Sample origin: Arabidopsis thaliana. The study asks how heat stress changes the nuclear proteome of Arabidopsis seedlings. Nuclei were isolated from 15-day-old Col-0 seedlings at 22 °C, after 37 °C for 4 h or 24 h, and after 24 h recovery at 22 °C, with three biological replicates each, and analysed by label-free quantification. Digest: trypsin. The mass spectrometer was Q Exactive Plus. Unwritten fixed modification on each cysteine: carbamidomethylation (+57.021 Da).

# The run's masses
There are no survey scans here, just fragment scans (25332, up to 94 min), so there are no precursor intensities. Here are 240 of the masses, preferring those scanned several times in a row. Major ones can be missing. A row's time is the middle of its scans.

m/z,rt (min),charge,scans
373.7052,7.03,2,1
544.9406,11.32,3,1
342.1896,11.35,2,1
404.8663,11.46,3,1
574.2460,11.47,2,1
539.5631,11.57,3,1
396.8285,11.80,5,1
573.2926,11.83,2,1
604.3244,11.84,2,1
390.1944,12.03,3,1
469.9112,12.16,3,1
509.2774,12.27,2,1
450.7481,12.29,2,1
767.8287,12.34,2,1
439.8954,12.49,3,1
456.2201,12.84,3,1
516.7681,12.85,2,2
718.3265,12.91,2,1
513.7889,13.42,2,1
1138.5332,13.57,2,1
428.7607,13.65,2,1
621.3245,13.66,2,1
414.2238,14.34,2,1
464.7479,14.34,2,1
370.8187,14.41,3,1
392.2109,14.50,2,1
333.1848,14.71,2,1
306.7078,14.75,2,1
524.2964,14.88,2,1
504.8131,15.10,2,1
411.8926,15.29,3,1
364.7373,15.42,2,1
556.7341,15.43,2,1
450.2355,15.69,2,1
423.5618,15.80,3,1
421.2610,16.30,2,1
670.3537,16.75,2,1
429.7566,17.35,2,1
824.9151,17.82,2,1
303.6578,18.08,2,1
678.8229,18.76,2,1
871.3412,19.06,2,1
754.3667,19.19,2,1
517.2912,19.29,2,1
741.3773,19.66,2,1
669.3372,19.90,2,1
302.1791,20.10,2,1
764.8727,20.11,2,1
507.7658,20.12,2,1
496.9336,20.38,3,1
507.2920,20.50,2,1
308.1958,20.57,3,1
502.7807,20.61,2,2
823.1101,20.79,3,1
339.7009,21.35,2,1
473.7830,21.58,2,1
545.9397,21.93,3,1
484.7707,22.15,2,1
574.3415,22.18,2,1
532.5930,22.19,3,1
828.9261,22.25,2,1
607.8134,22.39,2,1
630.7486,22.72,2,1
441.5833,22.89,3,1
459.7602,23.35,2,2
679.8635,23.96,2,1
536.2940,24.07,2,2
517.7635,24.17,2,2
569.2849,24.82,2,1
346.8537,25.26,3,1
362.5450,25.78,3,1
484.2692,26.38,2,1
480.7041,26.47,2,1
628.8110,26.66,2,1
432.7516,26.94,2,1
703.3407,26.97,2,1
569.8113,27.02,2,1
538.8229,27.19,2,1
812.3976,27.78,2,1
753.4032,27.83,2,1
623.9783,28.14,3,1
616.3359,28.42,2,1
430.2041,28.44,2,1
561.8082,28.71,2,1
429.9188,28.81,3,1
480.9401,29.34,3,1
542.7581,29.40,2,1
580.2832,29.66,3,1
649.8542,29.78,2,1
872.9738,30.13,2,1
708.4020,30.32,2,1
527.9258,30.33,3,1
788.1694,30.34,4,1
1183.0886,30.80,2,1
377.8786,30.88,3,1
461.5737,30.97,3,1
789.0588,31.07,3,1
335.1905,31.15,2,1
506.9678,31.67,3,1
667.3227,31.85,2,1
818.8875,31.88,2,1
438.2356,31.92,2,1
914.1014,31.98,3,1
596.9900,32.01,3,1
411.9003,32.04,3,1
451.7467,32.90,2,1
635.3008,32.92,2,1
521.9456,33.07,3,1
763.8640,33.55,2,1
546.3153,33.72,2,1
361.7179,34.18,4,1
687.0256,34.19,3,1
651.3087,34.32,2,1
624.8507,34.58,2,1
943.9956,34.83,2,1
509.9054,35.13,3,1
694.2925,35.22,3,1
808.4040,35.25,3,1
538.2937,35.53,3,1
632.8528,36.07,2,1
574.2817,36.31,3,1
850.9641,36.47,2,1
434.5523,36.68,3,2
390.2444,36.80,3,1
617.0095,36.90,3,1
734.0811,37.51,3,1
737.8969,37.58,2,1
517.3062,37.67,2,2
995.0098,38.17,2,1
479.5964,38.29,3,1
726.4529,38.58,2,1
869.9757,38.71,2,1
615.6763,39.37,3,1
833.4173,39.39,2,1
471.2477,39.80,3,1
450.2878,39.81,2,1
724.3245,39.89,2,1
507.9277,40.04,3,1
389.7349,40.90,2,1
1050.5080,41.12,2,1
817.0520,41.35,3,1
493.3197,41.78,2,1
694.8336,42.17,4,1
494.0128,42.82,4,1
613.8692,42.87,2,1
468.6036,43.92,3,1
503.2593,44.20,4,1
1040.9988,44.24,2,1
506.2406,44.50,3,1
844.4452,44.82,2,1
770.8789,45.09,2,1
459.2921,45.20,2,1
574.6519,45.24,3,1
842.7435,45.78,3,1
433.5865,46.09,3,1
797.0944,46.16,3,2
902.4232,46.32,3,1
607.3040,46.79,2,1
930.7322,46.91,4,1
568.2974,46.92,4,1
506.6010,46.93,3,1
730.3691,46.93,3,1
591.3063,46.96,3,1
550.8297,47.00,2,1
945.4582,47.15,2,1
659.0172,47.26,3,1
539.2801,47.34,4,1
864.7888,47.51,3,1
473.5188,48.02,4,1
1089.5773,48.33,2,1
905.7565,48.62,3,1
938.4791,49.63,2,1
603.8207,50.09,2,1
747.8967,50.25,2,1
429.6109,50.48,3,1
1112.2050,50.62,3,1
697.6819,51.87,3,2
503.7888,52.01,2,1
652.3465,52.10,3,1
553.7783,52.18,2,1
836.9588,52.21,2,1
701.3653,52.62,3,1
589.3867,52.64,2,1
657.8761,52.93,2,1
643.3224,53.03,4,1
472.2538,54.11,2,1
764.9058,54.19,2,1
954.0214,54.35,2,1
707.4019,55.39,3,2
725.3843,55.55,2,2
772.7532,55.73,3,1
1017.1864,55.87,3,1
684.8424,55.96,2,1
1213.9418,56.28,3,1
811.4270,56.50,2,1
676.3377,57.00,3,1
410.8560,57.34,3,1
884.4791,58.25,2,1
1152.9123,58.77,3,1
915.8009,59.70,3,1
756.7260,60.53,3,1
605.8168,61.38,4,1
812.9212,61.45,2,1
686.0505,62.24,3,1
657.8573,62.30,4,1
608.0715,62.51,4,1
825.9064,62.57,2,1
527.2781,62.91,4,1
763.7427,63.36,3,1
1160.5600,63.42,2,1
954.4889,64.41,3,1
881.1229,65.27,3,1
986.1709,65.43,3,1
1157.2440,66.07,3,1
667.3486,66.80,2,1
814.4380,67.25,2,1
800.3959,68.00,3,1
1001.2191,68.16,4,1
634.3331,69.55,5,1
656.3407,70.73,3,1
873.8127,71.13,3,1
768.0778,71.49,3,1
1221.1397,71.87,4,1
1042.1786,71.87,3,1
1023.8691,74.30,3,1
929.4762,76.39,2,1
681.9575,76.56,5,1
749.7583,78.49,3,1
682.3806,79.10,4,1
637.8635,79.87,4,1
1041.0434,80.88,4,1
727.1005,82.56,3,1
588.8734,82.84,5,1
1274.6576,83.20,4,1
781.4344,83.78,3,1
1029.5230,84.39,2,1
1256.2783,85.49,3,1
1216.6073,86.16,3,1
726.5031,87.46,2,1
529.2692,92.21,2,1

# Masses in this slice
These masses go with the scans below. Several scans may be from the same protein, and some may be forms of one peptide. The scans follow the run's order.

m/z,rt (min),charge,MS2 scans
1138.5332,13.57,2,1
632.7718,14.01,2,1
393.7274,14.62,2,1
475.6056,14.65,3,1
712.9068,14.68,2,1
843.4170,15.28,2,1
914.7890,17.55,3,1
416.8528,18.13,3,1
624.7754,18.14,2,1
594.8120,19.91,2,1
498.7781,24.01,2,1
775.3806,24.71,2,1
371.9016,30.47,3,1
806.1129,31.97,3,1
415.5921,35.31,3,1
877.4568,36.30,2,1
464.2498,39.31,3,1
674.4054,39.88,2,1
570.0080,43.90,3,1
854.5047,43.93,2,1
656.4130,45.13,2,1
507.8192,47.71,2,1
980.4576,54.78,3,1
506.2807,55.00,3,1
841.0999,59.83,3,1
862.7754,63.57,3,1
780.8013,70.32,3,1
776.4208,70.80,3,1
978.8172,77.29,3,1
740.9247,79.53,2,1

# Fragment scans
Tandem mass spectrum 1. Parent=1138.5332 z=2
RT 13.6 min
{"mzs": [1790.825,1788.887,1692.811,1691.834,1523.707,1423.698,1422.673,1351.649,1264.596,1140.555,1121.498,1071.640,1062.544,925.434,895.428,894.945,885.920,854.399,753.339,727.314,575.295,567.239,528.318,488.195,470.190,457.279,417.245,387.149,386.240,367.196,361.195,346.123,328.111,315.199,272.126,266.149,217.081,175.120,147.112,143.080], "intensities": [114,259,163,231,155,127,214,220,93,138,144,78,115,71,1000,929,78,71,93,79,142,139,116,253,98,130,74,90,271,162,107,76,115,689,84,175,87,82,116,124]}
Best match: AAEDTPPATASSDSSSTTAAAAPAK
Est. probability: 99%
Ion assignments: {"b2": 143.080, "y1": 147.112, "DT internal": 217.081, "PPA internal": 266.149, "b3": 272.126, "y3": 315.199, "EDT internal": 346.123, "TPPA internal": 367.196, "y4": 386.240, "b4": 387.149, "y5": 457.279, "b5-H2O": 470.190, "b5": 488.195, "y6": 528.318, "b6-H2O": 567.239, "b8": 753.339, "b9": 854.399, "y20-H2O 2+": 885.920, "y20 2+": 894.945, "b10": 925.434, "y12": 1062.544, "y14": 1264.596, "y15": 1351.649, "y16": 1422.673, "y17": 1523.707, "y19": 1691.834, "y20": 1788.887}

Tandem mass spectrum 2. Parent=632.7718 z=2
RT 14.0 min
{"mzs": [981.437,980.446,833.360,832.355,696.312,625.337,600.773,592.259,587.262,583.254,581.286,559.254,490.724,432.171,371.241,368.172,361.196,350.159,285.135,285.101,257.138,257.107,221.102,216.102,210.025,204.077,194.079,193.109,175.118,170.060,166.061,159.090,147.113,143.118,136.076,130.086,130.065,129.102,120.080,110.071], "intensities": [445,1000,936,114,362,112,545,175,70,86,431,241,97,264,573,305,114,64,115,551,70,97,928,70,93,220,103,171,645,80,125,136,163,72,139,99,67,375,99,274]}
Best match: M[Oxidation]HFHDCFVR
Est. probability: 99%
Ion assignments: {"imm(H)": 110.071, "imm(F)": 120.080, "y1": 175.118, "b2-CH4SO": 221.102, "a2": 257.107, "HF-CO internal": 257.138, "b2": 285.101, "HF internal": 285.135, "b3-CH4SO": 368.172, "b3": 432.171, "y7 2+": 490.724, "y8 2+": 559.254, "y4": 581.286, "precursor-CH4SO 2+": 600.773, "y5": 696.312, "y7": 980.446}

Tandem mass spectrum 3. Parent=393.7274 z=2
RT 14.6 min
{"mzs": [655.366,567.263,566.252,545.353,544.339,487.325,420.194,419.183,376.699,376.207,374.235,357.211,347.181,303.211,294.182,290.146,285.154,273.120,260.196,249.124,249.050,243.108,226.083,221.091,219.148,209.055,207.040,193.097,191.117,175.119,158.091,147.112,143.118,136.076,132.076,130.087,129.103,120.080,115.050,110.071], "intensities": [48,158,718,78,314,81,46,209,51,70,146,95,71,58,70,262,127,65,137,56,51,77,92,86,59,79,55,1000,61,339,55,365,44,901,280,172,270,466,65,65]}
Best match: NQGLNLK
Est. probability: 99%
Ion assignments: {"y1-H2O": 129.103, "y1-NH3": 130.087, "y1": 147.112, "b2-NH3": 226.083, "b2": 243.108, "y2": 260.196, "GLN internal": 285.154, "y3-NH3": 357.211, "y3": 374.235, "y4": 487.325, "y5": 544.339, "y6-NH3": 655.366}

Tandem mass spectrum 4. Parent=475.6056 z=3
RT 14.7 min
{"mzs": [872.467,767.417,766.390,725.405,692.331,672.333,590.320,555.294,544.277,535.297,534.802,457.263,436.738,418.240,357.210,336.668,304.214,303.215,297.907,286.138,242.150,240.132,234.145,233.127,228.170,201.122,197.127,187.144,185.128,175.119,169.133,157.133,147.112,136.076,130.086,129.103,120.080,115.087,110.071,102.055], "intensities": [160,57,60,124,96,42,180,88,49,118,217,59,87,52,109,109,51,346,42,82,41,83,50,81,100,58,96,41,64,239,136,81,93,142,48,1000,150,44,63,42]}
Best match: VKEPVFGLHDKR
Est. probability: 99%
Ion assignments: {"imm(E)": 102.055, "imm(H)": 110.071, "imm(F)": 120.080, "PV-CO internal": 169.133, "y1": 175.119, "PV internal": 197.127, "b2": 228.170, "y2": 303.215, "b3": 357.210, "y3": 418.240, "y7 2+": 436.738, "y9 2+": 534.802, "y4": 555.294, "y10-H2O 2+": 590.320, "y6": 725.405, "y7": 872.467}

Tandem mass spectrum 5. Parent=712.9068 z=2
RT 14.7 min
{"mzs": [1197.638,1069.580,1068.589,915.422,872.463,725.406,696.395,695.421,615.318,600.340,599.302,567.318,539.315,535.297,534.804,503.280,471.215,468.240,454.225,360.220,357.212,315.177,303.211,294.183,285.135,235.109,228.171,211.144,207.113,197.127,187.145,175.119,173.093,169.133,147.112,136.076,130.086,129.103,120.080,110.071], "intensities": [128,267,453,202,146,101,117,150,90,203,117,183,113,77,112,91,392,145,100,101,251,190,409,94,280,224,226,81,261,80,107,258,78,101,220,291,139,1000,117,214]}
The same neutral mass as scan 4, at another charge and at about the same time. Shared peaks include that scan's b2, b3, y1, y2, y6, y7 and y9 2+.
Best match: VKEPVFGLHDKR
Est. probability: 99%
Ion assignments: {"imm(H)": 110.071, "imm(F)": 120.080, "y1": 175.119, "b2-NH3": 211.144, "b2": 228.171, "y2": 303.211, "b3": 357.212, "y9 2+": 534.804, "y6": 725.406, "y7": 872.463, "y9": 1068.589, "y10": 1197.638}

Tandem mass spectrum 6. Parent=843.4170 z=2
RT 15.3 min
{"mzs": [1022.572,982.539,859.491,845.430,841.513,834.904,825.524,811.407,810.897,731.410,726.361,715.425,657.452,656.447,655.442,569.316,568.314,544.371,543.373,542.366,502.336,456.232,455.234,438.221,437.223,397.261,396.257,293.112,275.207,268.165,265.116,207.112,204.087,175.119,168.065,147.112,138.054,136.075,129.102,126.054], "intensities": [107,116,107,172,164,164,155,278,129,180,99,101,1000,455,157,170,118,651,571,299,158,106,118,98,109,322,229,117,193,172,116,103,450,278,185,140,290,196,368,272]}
Best match: YANNSNYKNDTIIR
Est. probability: 90%
Ion assignments: {"imm(Y)": 136.075, "y1": 175.119, "a2": 207.112, "y4": 502.336, "y12 2+": 726.361, "y6": 731.410, "precursor-NH3 2+": 834.904, "y7": 859.491, "y8": 1022.572}

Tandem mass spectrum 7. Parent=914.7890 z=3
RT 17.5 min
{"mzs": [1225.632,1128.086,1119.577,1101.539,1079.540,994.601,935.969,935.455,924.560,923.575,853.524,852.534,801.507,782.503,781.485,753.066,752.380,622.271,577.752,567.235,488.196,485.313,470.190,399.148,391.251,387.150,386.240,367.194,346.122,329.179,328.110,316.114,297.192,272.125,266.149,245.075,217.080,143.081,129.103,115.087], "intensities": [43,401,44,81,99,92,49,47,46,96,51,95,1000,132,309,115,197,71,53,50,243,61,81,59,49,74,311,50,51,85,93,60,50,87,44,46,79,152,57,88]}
Against scan 1, this peptide measures about 466.29 Da heavier. The peaks in common include scan 1's b2, b3, b4 and b5. Moved by the same mass, divided by the ion's charge: that scan's y3 to 781.485 (y8 here), y4 to 852.534 (y9 here), y5 to 923.575 (y10 here), y6 to 994.601 (y11 here), y20 2+ to 1128.086 (y25 2+ here).
Best match: AAEDTPPATASSDSSSTTAAAAPAKVPAAK
Est. probability: 90%
Ion assignments: {"a2": 115.087, "y1-H2O": 129.103, "b2": 143.081, "DT internal": 217.080, "ED internal": 245.075, "PPA internal": 266.149, "b3": 272.125, "PAK internal": 297.192, "AED internal": 316.114, "EDT internal": 346.122, "y4": 386.240, "b4": 387.150, "y8 2+": 391.251, "b5-H2O": 470.190, "y5": 485.313, "b5": 488.196, "b6-H2O": 567.235, "y8": 781.485, "y9": 852.534, "y10": 923.575, "y21-H2O 2+": 935.969, "y11": 994.601, "y24 2+": 1079.540, "y25-NH3 2+": 1119.577, "y25 2+": 1128.086}

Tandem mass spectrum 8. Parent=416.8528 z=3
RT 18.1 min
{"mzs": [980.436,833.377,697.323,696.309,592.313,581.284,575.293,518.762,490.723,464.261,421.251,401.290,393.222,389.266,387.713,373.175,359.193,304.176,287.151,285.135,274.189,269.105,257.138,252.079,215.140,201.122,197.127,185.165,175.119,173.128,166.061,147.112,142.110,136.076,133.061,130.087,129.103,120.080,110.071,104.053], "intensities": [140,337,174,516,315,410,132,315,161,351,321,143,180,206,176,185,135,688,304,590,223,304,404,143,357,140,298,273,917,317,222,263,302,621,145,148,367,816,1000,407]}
Relative to scan 2, the neutral mass is about 15.99 Da lighter. The peaks in common include that scan's y1, y4, y5, y7 and y7 2+. Shifted by that mass: that scan's b2 to 269.105.
Best match: MHFHDCFVR
Est. probability: 99%
Ion assignments: {"imm(M)": 104.053, "imm(H)": 110.071, "imm(F)": 120.080, "y1": 175.119, "HF-CO internal": 257.138, "b2": 269.105, "y2": 274.189, "HF internal": 285.135, "y3": 421.251, "y7 2+": 490.723, "y4": 581.284, "y5": 696.309, "y6": 833.377, "y7": 980.436}

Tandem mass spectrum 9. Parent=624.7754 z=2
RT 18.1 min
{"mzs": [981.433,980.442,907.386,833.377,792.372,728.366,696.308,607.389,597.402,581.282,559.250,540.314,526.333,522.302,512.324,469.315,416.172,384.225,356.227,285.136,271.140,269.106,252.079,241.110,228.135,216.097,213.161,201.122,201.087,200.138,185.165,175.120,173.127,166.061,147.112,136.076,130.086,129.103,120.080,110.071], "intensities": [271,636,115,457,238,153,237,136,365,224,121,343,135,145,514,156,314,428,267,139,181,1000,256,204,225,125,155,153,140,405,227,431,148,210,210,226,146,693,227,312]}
The same neutral mass as scan 8, in a different charge state and at about the same time. The peaks in common include that scan's b2, y1, y4, y5, y6 and y7.
Best match: MHFHDCFVR
Est. probability: 99%
Ion assignments: {"imm(H)": 110.071, "imm(F)": 120.080, "y1": 175.120, "a2": 241.110, "b2": 269.106, "b3": 416.172, "y8 2+": 559.250, "y4": 581.282, "y5": 696.308, "y6": 833.377, "y7": 980.442}

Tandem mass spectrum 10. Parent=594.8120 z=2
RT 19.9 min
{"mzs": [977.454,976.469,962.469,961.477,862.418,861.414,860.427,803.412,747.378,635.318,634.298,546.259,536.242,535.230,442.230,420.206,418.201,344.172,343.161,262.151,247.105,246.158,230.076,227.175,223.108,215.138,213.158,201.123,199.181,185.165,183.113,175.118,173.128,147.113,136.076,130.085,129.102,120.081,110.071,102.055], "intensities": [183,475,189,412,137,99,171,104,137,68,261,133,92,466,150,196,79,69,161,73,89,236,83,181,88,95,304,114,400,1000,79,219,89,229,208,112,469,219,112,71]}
Best match: VINDLVN[Deamidated]GSEK
Est. probability: 99%
Ion assignments: {"imm(E)": 102.055, "y1-H2O": 129.102, "y1-NH3": 130.085, "y1": 147.113, "a2": 185.165, "b2": 213.158, "ND internal": 230.076, "IND internal": 343.161, "y4": 420.206, "b4": 442.230, "y5": 535.230, "y6": 634.298, "y7": 747.378, "y8": 862.418, "y9": 976.469}

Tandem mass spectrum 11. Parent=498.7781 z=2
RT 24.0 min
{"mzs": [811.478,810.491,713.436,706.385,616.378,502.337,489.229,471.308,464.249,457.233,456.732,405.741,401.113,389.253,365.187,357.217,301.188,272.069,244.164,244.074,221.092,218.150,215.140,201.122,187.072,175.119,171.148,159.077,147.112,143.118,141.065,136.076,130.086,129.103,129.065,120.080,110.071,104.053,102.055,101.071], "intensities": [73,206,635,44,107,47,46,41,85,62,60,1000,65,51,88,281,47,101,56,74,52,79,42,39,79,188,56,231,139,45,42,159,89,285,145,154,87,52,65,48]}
Best match: DAPPNLTLR
Est. probability: 99%
Ion assignments: {"a2": 159.077, "y1": 175.119, "b2": 187.072, "LT internal": 215.140, "y6 2+": 357.217, "y3": 389.253, "y7 2+": 405.741, "y4": 502.337, "y5": 616.378, "y6": 713.436, "y7": 810.491}

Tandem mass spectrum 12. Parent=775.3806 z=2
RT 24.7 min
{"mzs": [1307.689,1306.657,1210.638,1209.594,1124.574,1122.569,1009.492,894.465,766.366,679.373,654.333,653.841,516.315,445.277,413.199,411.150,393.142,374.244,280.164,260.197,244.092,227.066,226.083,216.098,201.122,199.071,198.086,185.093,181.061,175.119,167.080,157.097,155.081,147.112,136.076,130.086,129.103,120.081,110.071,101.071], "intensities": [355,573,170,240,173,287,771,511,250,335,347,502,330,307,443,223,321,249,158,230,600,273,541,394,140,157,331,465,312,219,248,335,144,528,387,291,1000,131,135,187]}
Best match: QDPSLDSQYAANLK
Est. probability: 99%
Ion assignments: {"a1": 101.071, "y1-H2O": 129.103, "y1-NH3": 130.086, "imm(Y)": 136.076, "y1": 147.112, "PS-CO internal": 157.097, "PS-H2O internal": 167.080, "PS internal": 185.093, "SL internal": 201.122, "a2": 216.098, "b2-H2O": 226.083, "b2-NH3": 227.066, "b2": 244.092, "y2": 260.197, "y3": 374.244, "b4-NH3": 411.150, "DPSL internal": 413.199, "y4": 445.277, "y5": 516.315, "y12 2+": 653.841, "y6": 679.373, "precursor-H2O 2+": 766.366, "y8": 894.465, "y9": 1009.492, "y10": 1122.569, "y11": 1209.594, "y12": 1306.657}

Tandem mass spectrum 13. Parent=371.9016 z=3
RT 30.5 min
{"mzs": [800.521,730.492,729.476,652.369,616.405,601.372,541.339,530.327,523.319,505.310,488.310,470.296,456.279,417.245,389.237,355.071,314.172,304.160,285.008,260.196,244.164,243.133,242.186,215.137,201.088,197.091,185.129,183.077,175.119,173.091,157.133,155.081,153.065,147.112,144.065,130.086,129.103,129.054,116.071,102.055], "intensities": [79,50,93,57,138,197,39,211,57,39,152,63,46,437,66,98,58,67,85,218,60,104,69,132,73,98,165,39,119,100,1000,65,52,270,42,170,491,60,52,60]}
Best match: ALEALKVELK
Est. probability: 99%
Ion assignments: {"imm(E)": 102.055, "y1-H2O": 129.103, "y1-NH3": 130.086, "y1": 147.112, "a2": 157.133, "EA-CO internal": 173.091, "EA-H2O internal": 183.077, "b2": 185.129, "EA internal": 201.088, "LE-CO internal": 215.137, "y2-H2O": 242.186, "LE internal": 243.133, "y2": 260.196, "b3": 314.172, "y3": 389.237, "y8-H2O 2+": 456.279, "y4-H2O": 470.296, "y4": 488.310, "y5": 616.405, "y6": 729.476, "y7": 800.521}

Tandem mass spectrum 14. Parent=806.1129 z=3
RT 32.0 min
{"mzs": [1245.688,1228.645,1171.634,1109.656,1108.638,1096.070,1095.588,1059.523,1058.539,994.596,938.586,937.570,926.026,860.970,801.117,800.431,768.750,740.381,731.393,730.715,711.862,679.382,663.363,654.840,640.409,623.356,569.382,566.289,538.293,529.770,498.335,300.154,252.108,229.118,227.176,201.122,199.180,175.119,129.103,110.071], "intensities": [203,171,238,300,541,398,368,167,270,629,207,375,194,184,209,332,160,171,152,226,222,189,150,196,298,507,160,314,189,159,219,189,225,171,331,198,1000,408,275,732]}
Best match: IISDHIQNHIHNGPSLAAPLIR
Est. probability: 99%
Ion assignments: {"imm(H)": 110.071, "y1": 175.119, "a2": 199.180, "IS internal": 201.122, "b2": 227.176, "NH internal": 252.108, "y4": 498.335, "b9 2+": 529.770, "a5": 538.293, "b5": 566.289, "y5": 569.382, "y12 2+": 623.356, "y6": 640.409, "b11 2+": 654.840, "b6": 679.382, "b12 2+": 711.862, "y20 3+": 730.715, "b13 2+": 740.381, "precursor-NH3 3+": 800.431, "y16-NH3 2+": 860.970, "y17 2+": 926.026, "y9": 937.570, "y10": 994.596, "b9": 1058.539, "y20 2+": 1095.588, "y11": 1108.638, "b10": 1171.634, "y12": 1245.688}

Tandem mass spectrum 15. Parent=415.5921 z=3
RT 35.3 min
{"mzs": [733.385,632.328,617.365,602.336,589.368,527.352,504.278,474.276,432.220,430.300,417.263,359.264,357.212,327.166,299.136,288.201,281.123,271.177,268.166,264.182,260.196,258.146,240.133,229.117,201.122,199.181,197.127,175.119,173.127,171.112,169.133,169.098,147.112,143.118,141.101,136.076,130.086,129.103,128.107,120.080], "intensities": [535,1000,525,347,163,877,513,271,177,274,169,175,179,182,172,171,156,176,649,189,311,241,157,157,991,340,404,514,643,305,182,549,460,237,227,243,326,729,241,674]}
Best match: KEVFLTPAVLK
Est. probability: 99%
Ion assignments: {"imm(F)": 120.080, "y1-H2O": 129.103, "y1-NH3": 130.086, "y1": 147.112, "b2-H2O": 240.133, "b2": 258.146, "y2": 260.196, "y5 2+": 264.182, "PAV internal": 268.166, "b3": 357.212, "y3": 359.264, "y4": 430.300, "b4": 504.278, "y5": 527.352, "a5": 589.368, "b5": 617.365}

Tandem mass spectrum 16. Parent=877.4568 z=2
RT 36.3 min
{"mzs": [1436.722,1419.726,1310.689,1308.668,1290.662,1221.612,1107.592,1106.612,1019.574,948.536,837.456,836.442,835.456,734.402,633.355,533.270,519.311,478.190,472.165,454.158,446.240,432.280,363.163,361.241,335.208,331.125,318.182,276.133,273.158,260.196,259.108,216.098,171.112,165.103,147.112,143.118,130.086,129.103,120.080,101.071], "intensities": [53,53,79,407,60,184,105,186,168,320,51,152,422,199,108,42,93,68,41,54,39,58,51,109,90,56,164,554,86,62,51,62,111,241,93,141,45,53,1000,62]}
Best match: GLFQSDSALTTNSATLK
Est. probability: 99%
Ion assignments: {"imm(Q)": 101.071, "imm(F)": 120.080, "y1-H2O": 129.103, "y1-NH3": 130.086, "a2": 143.118, "y1": 147.112, "b2": 171.112, "QS internal": 216.098, "y2": 260.196, "FQ internal": 276.133, "b3": 318.182, "QSD internal": 331.125, "y3": 361.241, "FQS internal": 363.163, "y4": 432.280, "b4": 446.240, "FQSD internal": 478.190, "y5": 519.311, "b5": 533.270, "y6": 633.355, "y7": 734.402, "y8": 835.456, "y9": 948.536, "y10": 1019.574, "y11": 1106.612, "y12": 1221.612, "y13-H2O": 1290.662, "y13": 1308.668, "y14": 1436.722}

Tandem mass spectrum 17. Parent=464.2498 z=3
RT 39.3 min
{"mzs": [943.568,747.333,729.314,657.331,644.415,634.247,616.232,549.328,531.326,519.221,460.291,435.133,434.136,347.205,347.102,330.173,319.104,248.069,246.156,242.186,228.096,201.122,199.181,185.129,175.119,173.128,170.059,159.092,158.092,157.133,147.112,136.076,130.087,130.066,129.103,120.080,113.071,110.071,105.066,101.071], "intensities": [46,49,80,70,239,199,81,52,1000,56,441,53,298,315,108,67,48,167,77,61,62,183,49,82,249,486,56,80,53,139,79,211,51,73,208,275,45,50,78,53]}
Best match: TVSCADIIALTAR
Est. probability: 99%
Ion assignments: {"IA-CO internal": 157.133, "y1-NH3": 158.092, "a2": 173.128, "y1": 175.119, "IA internal": 185.129, "b2": 201.122, "y2": 246.156, "SC internal": 248.069, "y3-NH3": 330.173, "CAD internal": 347.102, "y3": 347.205, "SCAD internal": 434.136, "y4": 460.291, "b5": 519.221, "y5": 531.326, "b6-H2O": 616.232, "b6": 634.247, "y6": 644.415, "b7-H2O": 729.314, "b7": 747.333, "y9": 943.568}

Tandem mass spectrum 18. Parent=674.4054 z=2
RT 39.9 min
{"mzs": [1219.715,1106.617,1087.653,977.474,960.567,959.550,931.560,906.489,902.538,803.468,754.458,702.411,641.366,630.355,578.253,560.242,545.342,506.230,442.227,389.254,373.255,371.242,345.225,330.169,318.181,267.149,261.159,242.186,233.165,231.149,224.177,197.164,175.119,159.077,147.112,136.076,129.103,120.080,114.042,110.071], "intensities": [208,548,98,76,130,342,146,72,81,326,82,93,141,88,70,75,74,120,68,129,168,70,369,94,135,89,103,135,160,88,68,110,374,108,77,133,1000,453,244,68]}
Best match: KLFGVTTLDVVR
Est. probability: 99%
Ion assignments: {"imm(F)": 120.080, "y1": 175.119, "b2-H2O": 224.177, "LF-CO internal": 233.165, "b2": 242.186, "LF internal": 261.159, "LFG internal": 318.181, "b3-H2O": 371.242, "y3": 373.255, "b3": 389.254, "b5": 545.342, "y6": 702.411, "y7": 803.468, "y8": 902.538, "y9": 959.550, "y10": 1106.617, "y11": 1219.715}

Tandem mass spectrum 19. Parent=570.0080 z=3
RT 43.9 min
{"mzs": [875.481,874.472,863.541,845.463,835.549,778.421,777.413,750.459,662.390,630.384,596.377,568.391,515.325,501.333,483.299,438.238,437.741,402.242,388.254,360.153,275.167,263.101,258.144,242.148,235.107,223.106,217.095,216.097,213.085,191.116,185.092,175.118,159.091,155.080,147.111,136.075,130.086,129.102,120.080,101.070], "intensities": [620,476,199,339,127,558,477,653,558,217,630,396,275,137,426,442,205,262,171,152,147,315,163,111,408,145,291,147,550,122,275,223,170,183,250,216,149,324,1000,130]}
Best match: VRVQLPGLSQELLQK
Est. probability: 99%
Ion assignments: {"imm(Q)": 101.070, "b2-NH3 2+": 120.080, "y1-H2O": 129.102, "y1-NH3": 130.086, "y1": 147.111, "y2-NH3": 258.144, "y2": 275.167, "y3": 388.254, "b4": 483.299, "y4": 501.333, "a5": 568.391, "b5": 596.377, "y5": 630.384, "b7": 750.459, "a8": 835.549, "y7": 845.463, "b8": 863.541}

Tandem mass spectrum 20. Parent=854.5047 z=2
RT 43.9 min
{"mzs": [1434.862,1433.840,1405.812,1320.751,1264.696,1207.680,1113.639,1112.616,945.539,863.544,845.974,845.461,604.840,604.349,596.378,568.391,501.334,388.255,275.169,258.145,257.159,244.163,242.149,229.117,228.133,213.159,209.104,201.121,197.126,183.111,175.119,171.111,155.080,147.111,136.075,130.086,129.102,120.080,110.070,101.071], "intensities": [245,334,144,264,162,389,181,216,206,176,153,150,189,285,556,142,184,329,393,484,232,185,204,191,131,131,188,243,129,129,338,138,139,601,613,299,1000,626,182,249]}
The same neutral mass as scan 19, in a different charge state and at about the same time. Shared peaks include scan 19's b5, b8, y1, y2, y3, y4 and y7.
Best match: VRVQLPGLSQELLQK
Est. probability: 90%
Ion assignments: {"imm(Q)": 101.071, "y1-H2O": 129.102, "y1-NH3": 130.086, "y1": 147.111, "PG internal": 155.080, "GL internal": 171.111, "LS-H2O internal": 183.111, "LS internal": 201.121, "VQ internal": 228.133, "QL internal": 242.149, "y2-H2O": 257.159, "y2-NH3": 258.145, "y2": 275.169, "y3": 388.255, "y4": 501.334, "a5": 568.391, "b5": 596.378, "b11 2+": 604.349, "y11-NH3 2+": 604.840, "y7": 845.461, "precursor-NH3 2+": 845.974, "b8": 863.544, "y10": 1112.616, "b11": 1207.680, "b12": 1320.751, "b13": 1433.840}

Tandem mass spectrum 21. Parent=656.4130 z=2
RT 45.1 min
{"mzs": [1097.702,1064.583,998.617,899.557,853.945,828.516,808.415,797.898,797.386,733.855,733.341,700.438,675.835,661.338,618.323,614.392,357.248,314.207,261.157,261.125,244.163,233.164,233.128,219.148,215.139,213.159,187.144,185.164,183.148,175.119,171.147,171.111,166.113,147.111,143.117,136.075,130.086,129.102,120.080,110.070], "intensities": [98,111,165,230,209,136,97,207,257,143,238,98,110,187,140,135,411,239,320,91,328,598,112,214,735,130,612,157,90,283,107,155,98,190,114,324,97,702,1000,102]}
Best match: TLVVATIGTVPIK
Est. probability: 99%
Ion assignments: {"y1-H2O": 129.102, "y1-NH3": 130.086, "y1": 147.111, "a2": 187.144, "b2": 215.139, "b3": 314.207, "y3": 357.248, "y6": 614.392, "y8": 828.516, "y9": 899.557, "y10": 998.617, "y11": 1097.702}

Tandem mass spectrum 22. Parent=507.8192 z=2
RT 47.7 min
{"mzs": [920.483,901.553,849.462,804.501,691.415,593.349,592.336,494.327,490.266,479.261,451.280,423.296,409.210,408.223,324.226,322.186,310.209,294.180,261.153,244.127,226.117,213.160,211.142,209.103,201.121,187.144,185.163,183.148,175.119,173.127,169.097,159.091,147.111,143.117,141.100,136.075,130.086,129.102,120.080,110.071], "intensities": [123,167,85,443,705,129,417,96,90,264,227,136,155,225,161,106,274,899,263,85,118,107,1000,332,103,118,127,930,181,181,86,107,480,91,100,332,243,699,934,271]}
Best match: LPLVLAFNK
Est. probability: 99%
Ion assignments: {"imm(F)": 120.080, "y1-H2O": 129.102, "y1-NH3": 130.086, "y1": 147.111, "a2": 183.148, "LV-CO internal": 185.163, "b2": 211.142, "LV internal": 213.160, "y2-NH3": 244.127, "y2": 261.153, "PLV internal": 310.209, "b3": 324.226, "y3": 408.223, "b4": 423.296, "y8 2+": 451.280, "y4": 479.261, "y5": 592.336, "y6": 691.415, "y7": 804.501, "y8": 901.553}

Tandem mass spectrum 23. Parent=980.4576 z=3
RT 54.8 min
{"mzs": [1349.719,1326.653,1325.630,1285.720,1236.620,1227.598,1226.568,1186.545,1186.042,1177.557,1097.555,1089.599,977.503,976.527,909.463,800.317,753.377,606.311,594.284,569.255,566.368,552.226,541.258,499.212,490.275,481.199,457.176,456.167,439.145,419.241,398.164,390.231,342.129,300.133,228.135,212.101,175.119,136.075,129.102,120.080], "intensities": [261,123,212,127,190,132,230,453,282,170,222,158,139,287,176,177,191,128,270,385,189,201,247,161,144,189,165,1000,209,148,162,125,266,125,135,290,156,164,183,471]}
Best match: none found
Seems to contain ions of: DPNATIIM[Oxidation]LGTGTGIAPFR/2 at m/z 981.01, with y1 175.119, b4 398.164, y3 419.241, y4 490.275, b5 499.212, y10 976.527, y11 1089.599, y13 1349.719

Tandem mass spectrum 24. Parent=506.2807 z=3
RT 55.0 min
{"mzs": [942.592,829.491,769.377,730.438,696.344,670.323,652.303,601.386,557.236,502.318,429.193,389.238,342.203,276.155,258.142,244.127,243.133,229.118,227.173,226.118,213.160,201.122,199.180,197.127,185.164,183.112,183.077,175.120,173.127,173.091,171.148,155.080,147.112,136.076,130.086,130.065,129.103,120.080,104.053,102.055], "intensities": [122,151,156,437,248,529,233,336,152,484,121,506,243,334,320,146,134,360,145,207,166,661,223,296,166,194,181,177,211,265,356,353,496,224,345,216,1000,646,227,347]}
Best match: EAMDKLVEVLLEK
Est. probability: 99%
Ion assignments: {"a1": 102.055, "imm(M)": 104.053, "y1-H2O": 129.103, "y1-NH3": 130.086, "y1": 147.112, "a2": 173.091, "b2-H2O": 183.077, "LV-CO internal": 185.164, "LL-CO internal": 199.180, "VE-CO internal": 201.122, "LV internal": 213.160, "LL internal": 227.173, "VE internal": 229.118, "LE internal": 243.133, "DK internal": 244.127, "y2-H2O": 258.142, "y2": 276.155, "LVE internal": 342.203, "y3": 389.238, "y4": 502.318, "b5-H2O": 557.236, "y5": 601.386, "b6-H2O": 670.323, "y6": 730.438, "b7-H2O": 769.377, "y7": 829.491, "y8": 942.592}

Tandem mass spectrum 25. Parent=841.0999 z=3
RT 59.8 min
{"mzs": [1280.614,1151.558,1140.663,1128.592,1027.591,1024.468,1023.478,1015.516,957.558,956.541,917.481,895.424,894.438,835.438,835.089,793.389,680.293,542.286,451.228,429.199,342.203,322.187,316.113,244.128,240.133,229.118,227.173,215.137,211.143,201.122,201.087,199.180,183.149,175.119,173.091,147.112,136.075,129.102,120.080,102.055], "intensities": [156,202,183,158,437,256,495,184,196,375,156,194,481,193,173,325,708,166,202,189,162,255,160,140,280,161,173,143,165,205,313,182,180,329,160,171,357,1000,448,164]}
Best match: EAMDKLVEVLLEKETIGGDEFR
Est. probability: 99%
Ion assignments: {"a1": 102.055, "imm(F)": 120.080, "a2": 173.091, "y1": 175.119, "LL-CO internal": 199.180, "b2": 201.087, "VE-CO internal": 201.122, "TI internal": 215.137, "LL internal": 227.173, "VE internal": 229.118, "DK internal": 244.128, "y2": 322.187, "LVE internal": 342.203, "y3": 451.228, "y6": 680.293, "y7": 793.389, "precursor-H2O 3+": 835.089, "precursor-NH3 3+": 835.438, "y8": 894.438, "y16 2+": 917.481, "b9": 1015.516, "y9": 1023.478, "b10": 1128.592, "y10": 1151.558, "y11": 1280.614}

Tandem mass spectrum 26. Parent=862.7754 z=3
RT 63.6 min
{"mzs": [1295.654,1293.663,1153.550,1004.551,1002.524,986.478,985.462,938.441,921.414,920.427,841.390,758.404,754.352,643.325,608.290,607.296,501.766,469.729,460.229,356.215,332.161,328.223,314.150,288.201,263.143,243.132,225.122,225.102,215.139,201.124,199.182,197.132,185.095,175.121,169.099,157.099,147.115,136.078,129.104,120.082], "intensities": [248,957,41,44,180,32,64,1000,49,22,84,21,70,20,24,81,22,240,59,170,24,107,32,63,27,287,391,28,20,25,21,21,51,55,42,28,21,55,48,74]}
Best match: SHGYVVNLDPAVMSLPFGANIDIR at M+1
Est. probability: 80%
Ion assignments: {"imm(F)": 120.082, "y1": 175.121, "y2": 288.201, "y9 2+": 501.766, "b6": 643.325, "y7": 758.404, "b9": 985.462, "y9": 1002.524, "b11": 1153.550}

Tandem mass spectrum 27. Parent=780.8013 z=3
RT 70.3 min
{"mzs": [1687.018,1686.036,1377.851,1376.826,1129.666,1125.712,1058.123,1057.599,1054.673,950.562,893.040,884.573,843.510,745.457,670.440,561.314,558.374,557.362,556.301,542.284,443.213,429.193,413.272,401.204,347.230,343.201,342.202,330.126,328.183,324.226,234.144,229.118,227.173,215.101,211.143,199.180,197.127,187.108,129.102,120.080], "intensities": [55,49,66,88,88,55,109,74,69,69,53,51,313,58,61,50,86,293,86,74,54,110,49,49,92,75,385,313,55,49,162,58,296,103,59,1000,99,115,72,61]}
Best match: LIDVDVPVIGGHAGITILPLLSK
Est. probability: 99%
Ion assignments: {"y1-H2O": 129.102, "DV-CO internal": 187.108, "VP internal": 197.127, "a2": 199.180, "LP internal": 211.143, "DV internal": 215.101, "b2": 227.173, "ID internal": 229.118, "y2": 234.144, "ILP internal": 324.226, "IDV internal": 328.183, "DVD internal": 330.126, "b3": 342.202, "y3": 347.230, "DVDV internal": 429.193, "IDVD internal": 443.213, "b5": 556.301, "y5": 557.362, "PVIGGH internal": 561.314, "y6": 670.440, "y15 2+": 745.457, "y17 2+": 843.510, "y8": 884.573, "y18 2+": 893.040, "y19 2+": 950.562, "y10": 1054.673, "y21 2+": 1057.599, "y11": 1125.712, "y14": 1376.826, "y17": 1686.036}

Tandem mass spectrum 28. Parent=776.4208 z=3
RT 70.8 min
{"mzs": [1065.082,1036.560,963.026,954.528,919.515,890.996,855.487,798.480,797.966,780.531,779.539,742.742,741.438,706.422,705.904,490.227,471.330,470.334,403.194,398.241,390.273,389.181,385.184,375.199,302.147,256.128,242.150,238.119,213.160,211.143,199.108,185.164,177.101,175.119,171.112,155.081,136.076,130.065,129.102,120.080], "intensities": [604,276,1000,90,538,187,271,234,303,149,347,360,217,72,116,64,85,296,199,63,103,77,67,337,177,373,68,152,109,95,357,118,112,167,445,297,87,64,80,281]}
Best match: TPGFSGADLANLLNEAAILAGRR
Est. probability: 90%
Ion assignments: {"imm(F)": 120.080, "PG internal": 155.081, "a2": 171.112, "y1": 175.119, "b2": 199.108, "b3-H2O": 238.119, "LAG internal": 242.150, "b3": 256.128, "PGF internal": 302.147, "a4": 375.199, "b4-H2O": 385.184, "PGFS internal": 389.181, "b4": 403.194, "b5": 490.227, "y13 2+": 705.904, "y14 2+": 741.438, "y15 2+": 797.966, "y16 2+": 855.487, "y17 2+": 890.996, "y18 2+": 919.515, "y19-NH3 2+": 954.528, "y19 2+": 963.026, "y20 2+": 1036.560, "y21 2+": 1065.082}

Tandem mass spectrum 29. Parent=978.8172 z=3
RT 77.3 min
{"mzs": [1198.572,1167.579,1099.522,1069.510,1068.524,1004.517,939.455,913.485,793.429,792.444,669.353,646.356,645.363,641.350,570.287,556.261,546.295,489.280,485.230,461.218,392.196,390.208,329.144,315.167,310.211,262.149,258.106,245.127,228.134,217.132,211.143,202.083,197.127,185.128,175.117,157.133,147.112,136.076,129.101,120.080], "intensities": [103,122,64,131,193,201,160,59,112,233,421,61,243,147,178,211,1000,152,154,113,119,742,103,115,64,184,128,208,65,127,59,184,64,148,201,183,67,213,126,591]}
Best match: AIAGEAGVPFFSISGSEFVEM[Oxidation]FVGVGASR
Est. probability: 99%
Ion assignments: {"imm(F)": 120.080, "a2": 157.133, "y1": 175.117, "b2": 185.128, "VP internal": 197.127, "AGV internal": 228.134, "y2-NH3": 245.127, "AGE internal": 258.106, "y2": 262.149, "VGAS internal": 315.167, "AGEA internal": 329.144, "y4": 390.208, "PFF internal": 392.196, "y5": 489.280, "y6": 546.295, "b7": 570.287, "y7": 645.363, "b8": 669.353, "y8": 792.444, "b10": 913.485, "y9": 939.455, "y10-CH4SO": 1004.517, "y10": 1068.524, "y11": 1167.579}

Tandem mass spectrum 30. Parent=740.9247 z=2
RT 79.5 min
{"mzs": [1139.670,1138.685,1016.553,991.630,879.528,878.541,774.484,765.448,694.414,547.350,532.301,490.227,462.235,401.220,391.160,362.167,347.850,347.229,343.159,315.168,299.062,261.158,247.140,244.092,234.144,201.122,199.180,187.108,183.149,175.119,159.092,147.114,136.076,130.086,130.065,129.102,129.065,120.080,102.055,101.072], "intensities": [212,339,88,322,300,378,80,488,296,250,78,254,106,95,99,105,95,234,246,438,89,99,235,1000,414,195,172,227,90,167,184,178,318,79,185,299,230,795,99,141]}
Best match: GADVFILAFSLISK
Est. probability: 50%
Close rivals: GADVFLLAFSLISK - 50%
The I/L forms fit the peaks equally well.
Ion assignments under the best match: {"a2": 101.072, "imm(F)": 120.080, "b2": 129.065, "y1-H2O": 129.102, "y1-NH3": 130.086, "y1": 147.114, "SL internal": 201.122, "y2": 234.144, "b3": 244.092, "FI internal": 261.158, "a4": 315.168, "b4": 343.159, "y3": 347.229, "a5": 462.235, "b5": 490.227, "y5": 547.350, "y6": 694.414, "y7": 765.448, "y8": 878.541, "y9": 991.630, "y10": 1138.685}

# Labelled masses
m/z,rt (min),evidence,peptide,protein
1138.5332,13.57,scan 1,AAEDTPPATASSDSSSTTAAAAPAK,PSAE2
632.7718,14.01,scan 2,M[Oxidation]HFHDCFVR,PER30 (or a close relative)
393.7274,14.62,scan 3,NQGLNLK,PER30
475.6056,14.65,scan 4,VKEPVFGLHDKR,At5g01750
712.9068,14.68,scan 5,VKEPVFGLHDKR,At5g01750
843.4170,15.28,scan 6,YANNSNYKNDTIIR,MAGO
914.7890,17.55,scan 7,AAEDTPPATASSDSSSTTAAAAPAKVPAAK,PSAE2
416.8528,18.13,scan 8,MHFHDCFVR,PER30 (or a close relative)
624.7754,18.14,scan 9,MHFHDCFVR,PER30 (or a close relative)
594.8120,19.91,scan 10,VINDLVN[Deamidated]GSEK,PER30
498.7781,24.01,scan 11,DAPPNLTLR,PER30
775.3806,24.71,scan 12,QDPSLDSQYAANLK,PER30
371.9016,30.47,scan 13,ALEALKVELK,At3g47520
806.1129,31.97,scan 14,IISDHIQNHIHNGPSLAAPLIR,PER30
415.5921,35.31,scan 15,KEVFLTPAVLK,MAGO
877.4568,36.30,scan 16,GLFQSDSALTTNSATLK,PER30
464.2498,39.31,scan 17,TVSCADIIALTAR,PER30
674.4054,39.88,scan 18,KLFGVTTLDVVR,At3g47520 (or a close relative)
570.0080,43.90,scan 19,VRVQLPGLSQELLQK,FTSH2 (or a close relative)
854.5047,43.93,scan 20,VRVQLPGLSQELLQK,FTSH2 (or a close relative)
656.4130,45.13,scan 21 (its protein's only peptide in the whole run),TLVVATIGTVPIK,At4g20390 (rests on one peptide)
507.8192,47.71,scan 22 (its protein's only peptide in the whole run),LPLVLAFNK,QQT2 (rests on one peptide)
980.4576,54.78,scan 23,no label,-
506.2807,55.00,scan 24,EAMDKLVEVLLEK,FTSH2
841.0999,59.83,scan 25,EAMDKLVEVLLEKETIGGDEFR,FTSH2
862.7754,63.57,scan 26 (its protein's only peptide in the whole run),SHGYVVNLDPAVMSLPFGANIDIR at M+1 (uncertain),"QQT2, if the peptide is right (rests on one peptide)"
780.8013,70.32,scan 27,LIDVDVPVIGGHAGITILPLLSK,At3g47520
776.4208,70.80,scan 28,TPGFSGADLANLLNEAAILAGRR,FTSH2 (or a close relative)
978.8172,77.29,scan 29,AIAGEAGVPFFSISGSEFVEM[Oxidation]FVGVGASR,FTSH2 (or a close relative)
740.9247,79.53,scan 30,GADVFILAFSLISK (I or L uncertain),ARAC5 (or a close relative)

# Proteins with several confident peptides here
- Scans 1 and 7: 2 peptides of Photosystem I reaction center subunit IV B, chloroplastic (PSAE2, Q9S714). These scans cover residues 47-76 of its 145 residues.
- Scans 2, 3, 8, 9, 10, 11, 12, 14, 16 and 17: 8 peptides of Peroxidase 30 (PER30, Q9LSY7). These scans cover residues 44-74, 92-100, 119-131, 179-185, 217-230 and 267-294 of its 329 residues. 1 of the peptides could also come from a close relative.
- Scans 6 and 15: 2 peptides of Protein mago nashi homolog (MAGO, O23676). These scans cover residues 38-62 of its 150 residues.
- Scans 13, 18 and 27: 3 peptides of Malate dehydrogenase, chloroplastic (At3g47520, Q9SN86). These scans cover residues 223-234, 247-269 and 375-384 of its 403 residues. 1 of the peptides could also come from a close relative.
- Scans 19, 20, 24, 25, 28 and 29: 5 peptides of ATP-dependent zinc metalloprotease FTSH 2, chloroplastic (FTSH2, O80860). These scans cover residues 134-148, 279-307, 428-450 and 642-663 of its 695 residues. 3 of the peptides could also come from a close relative.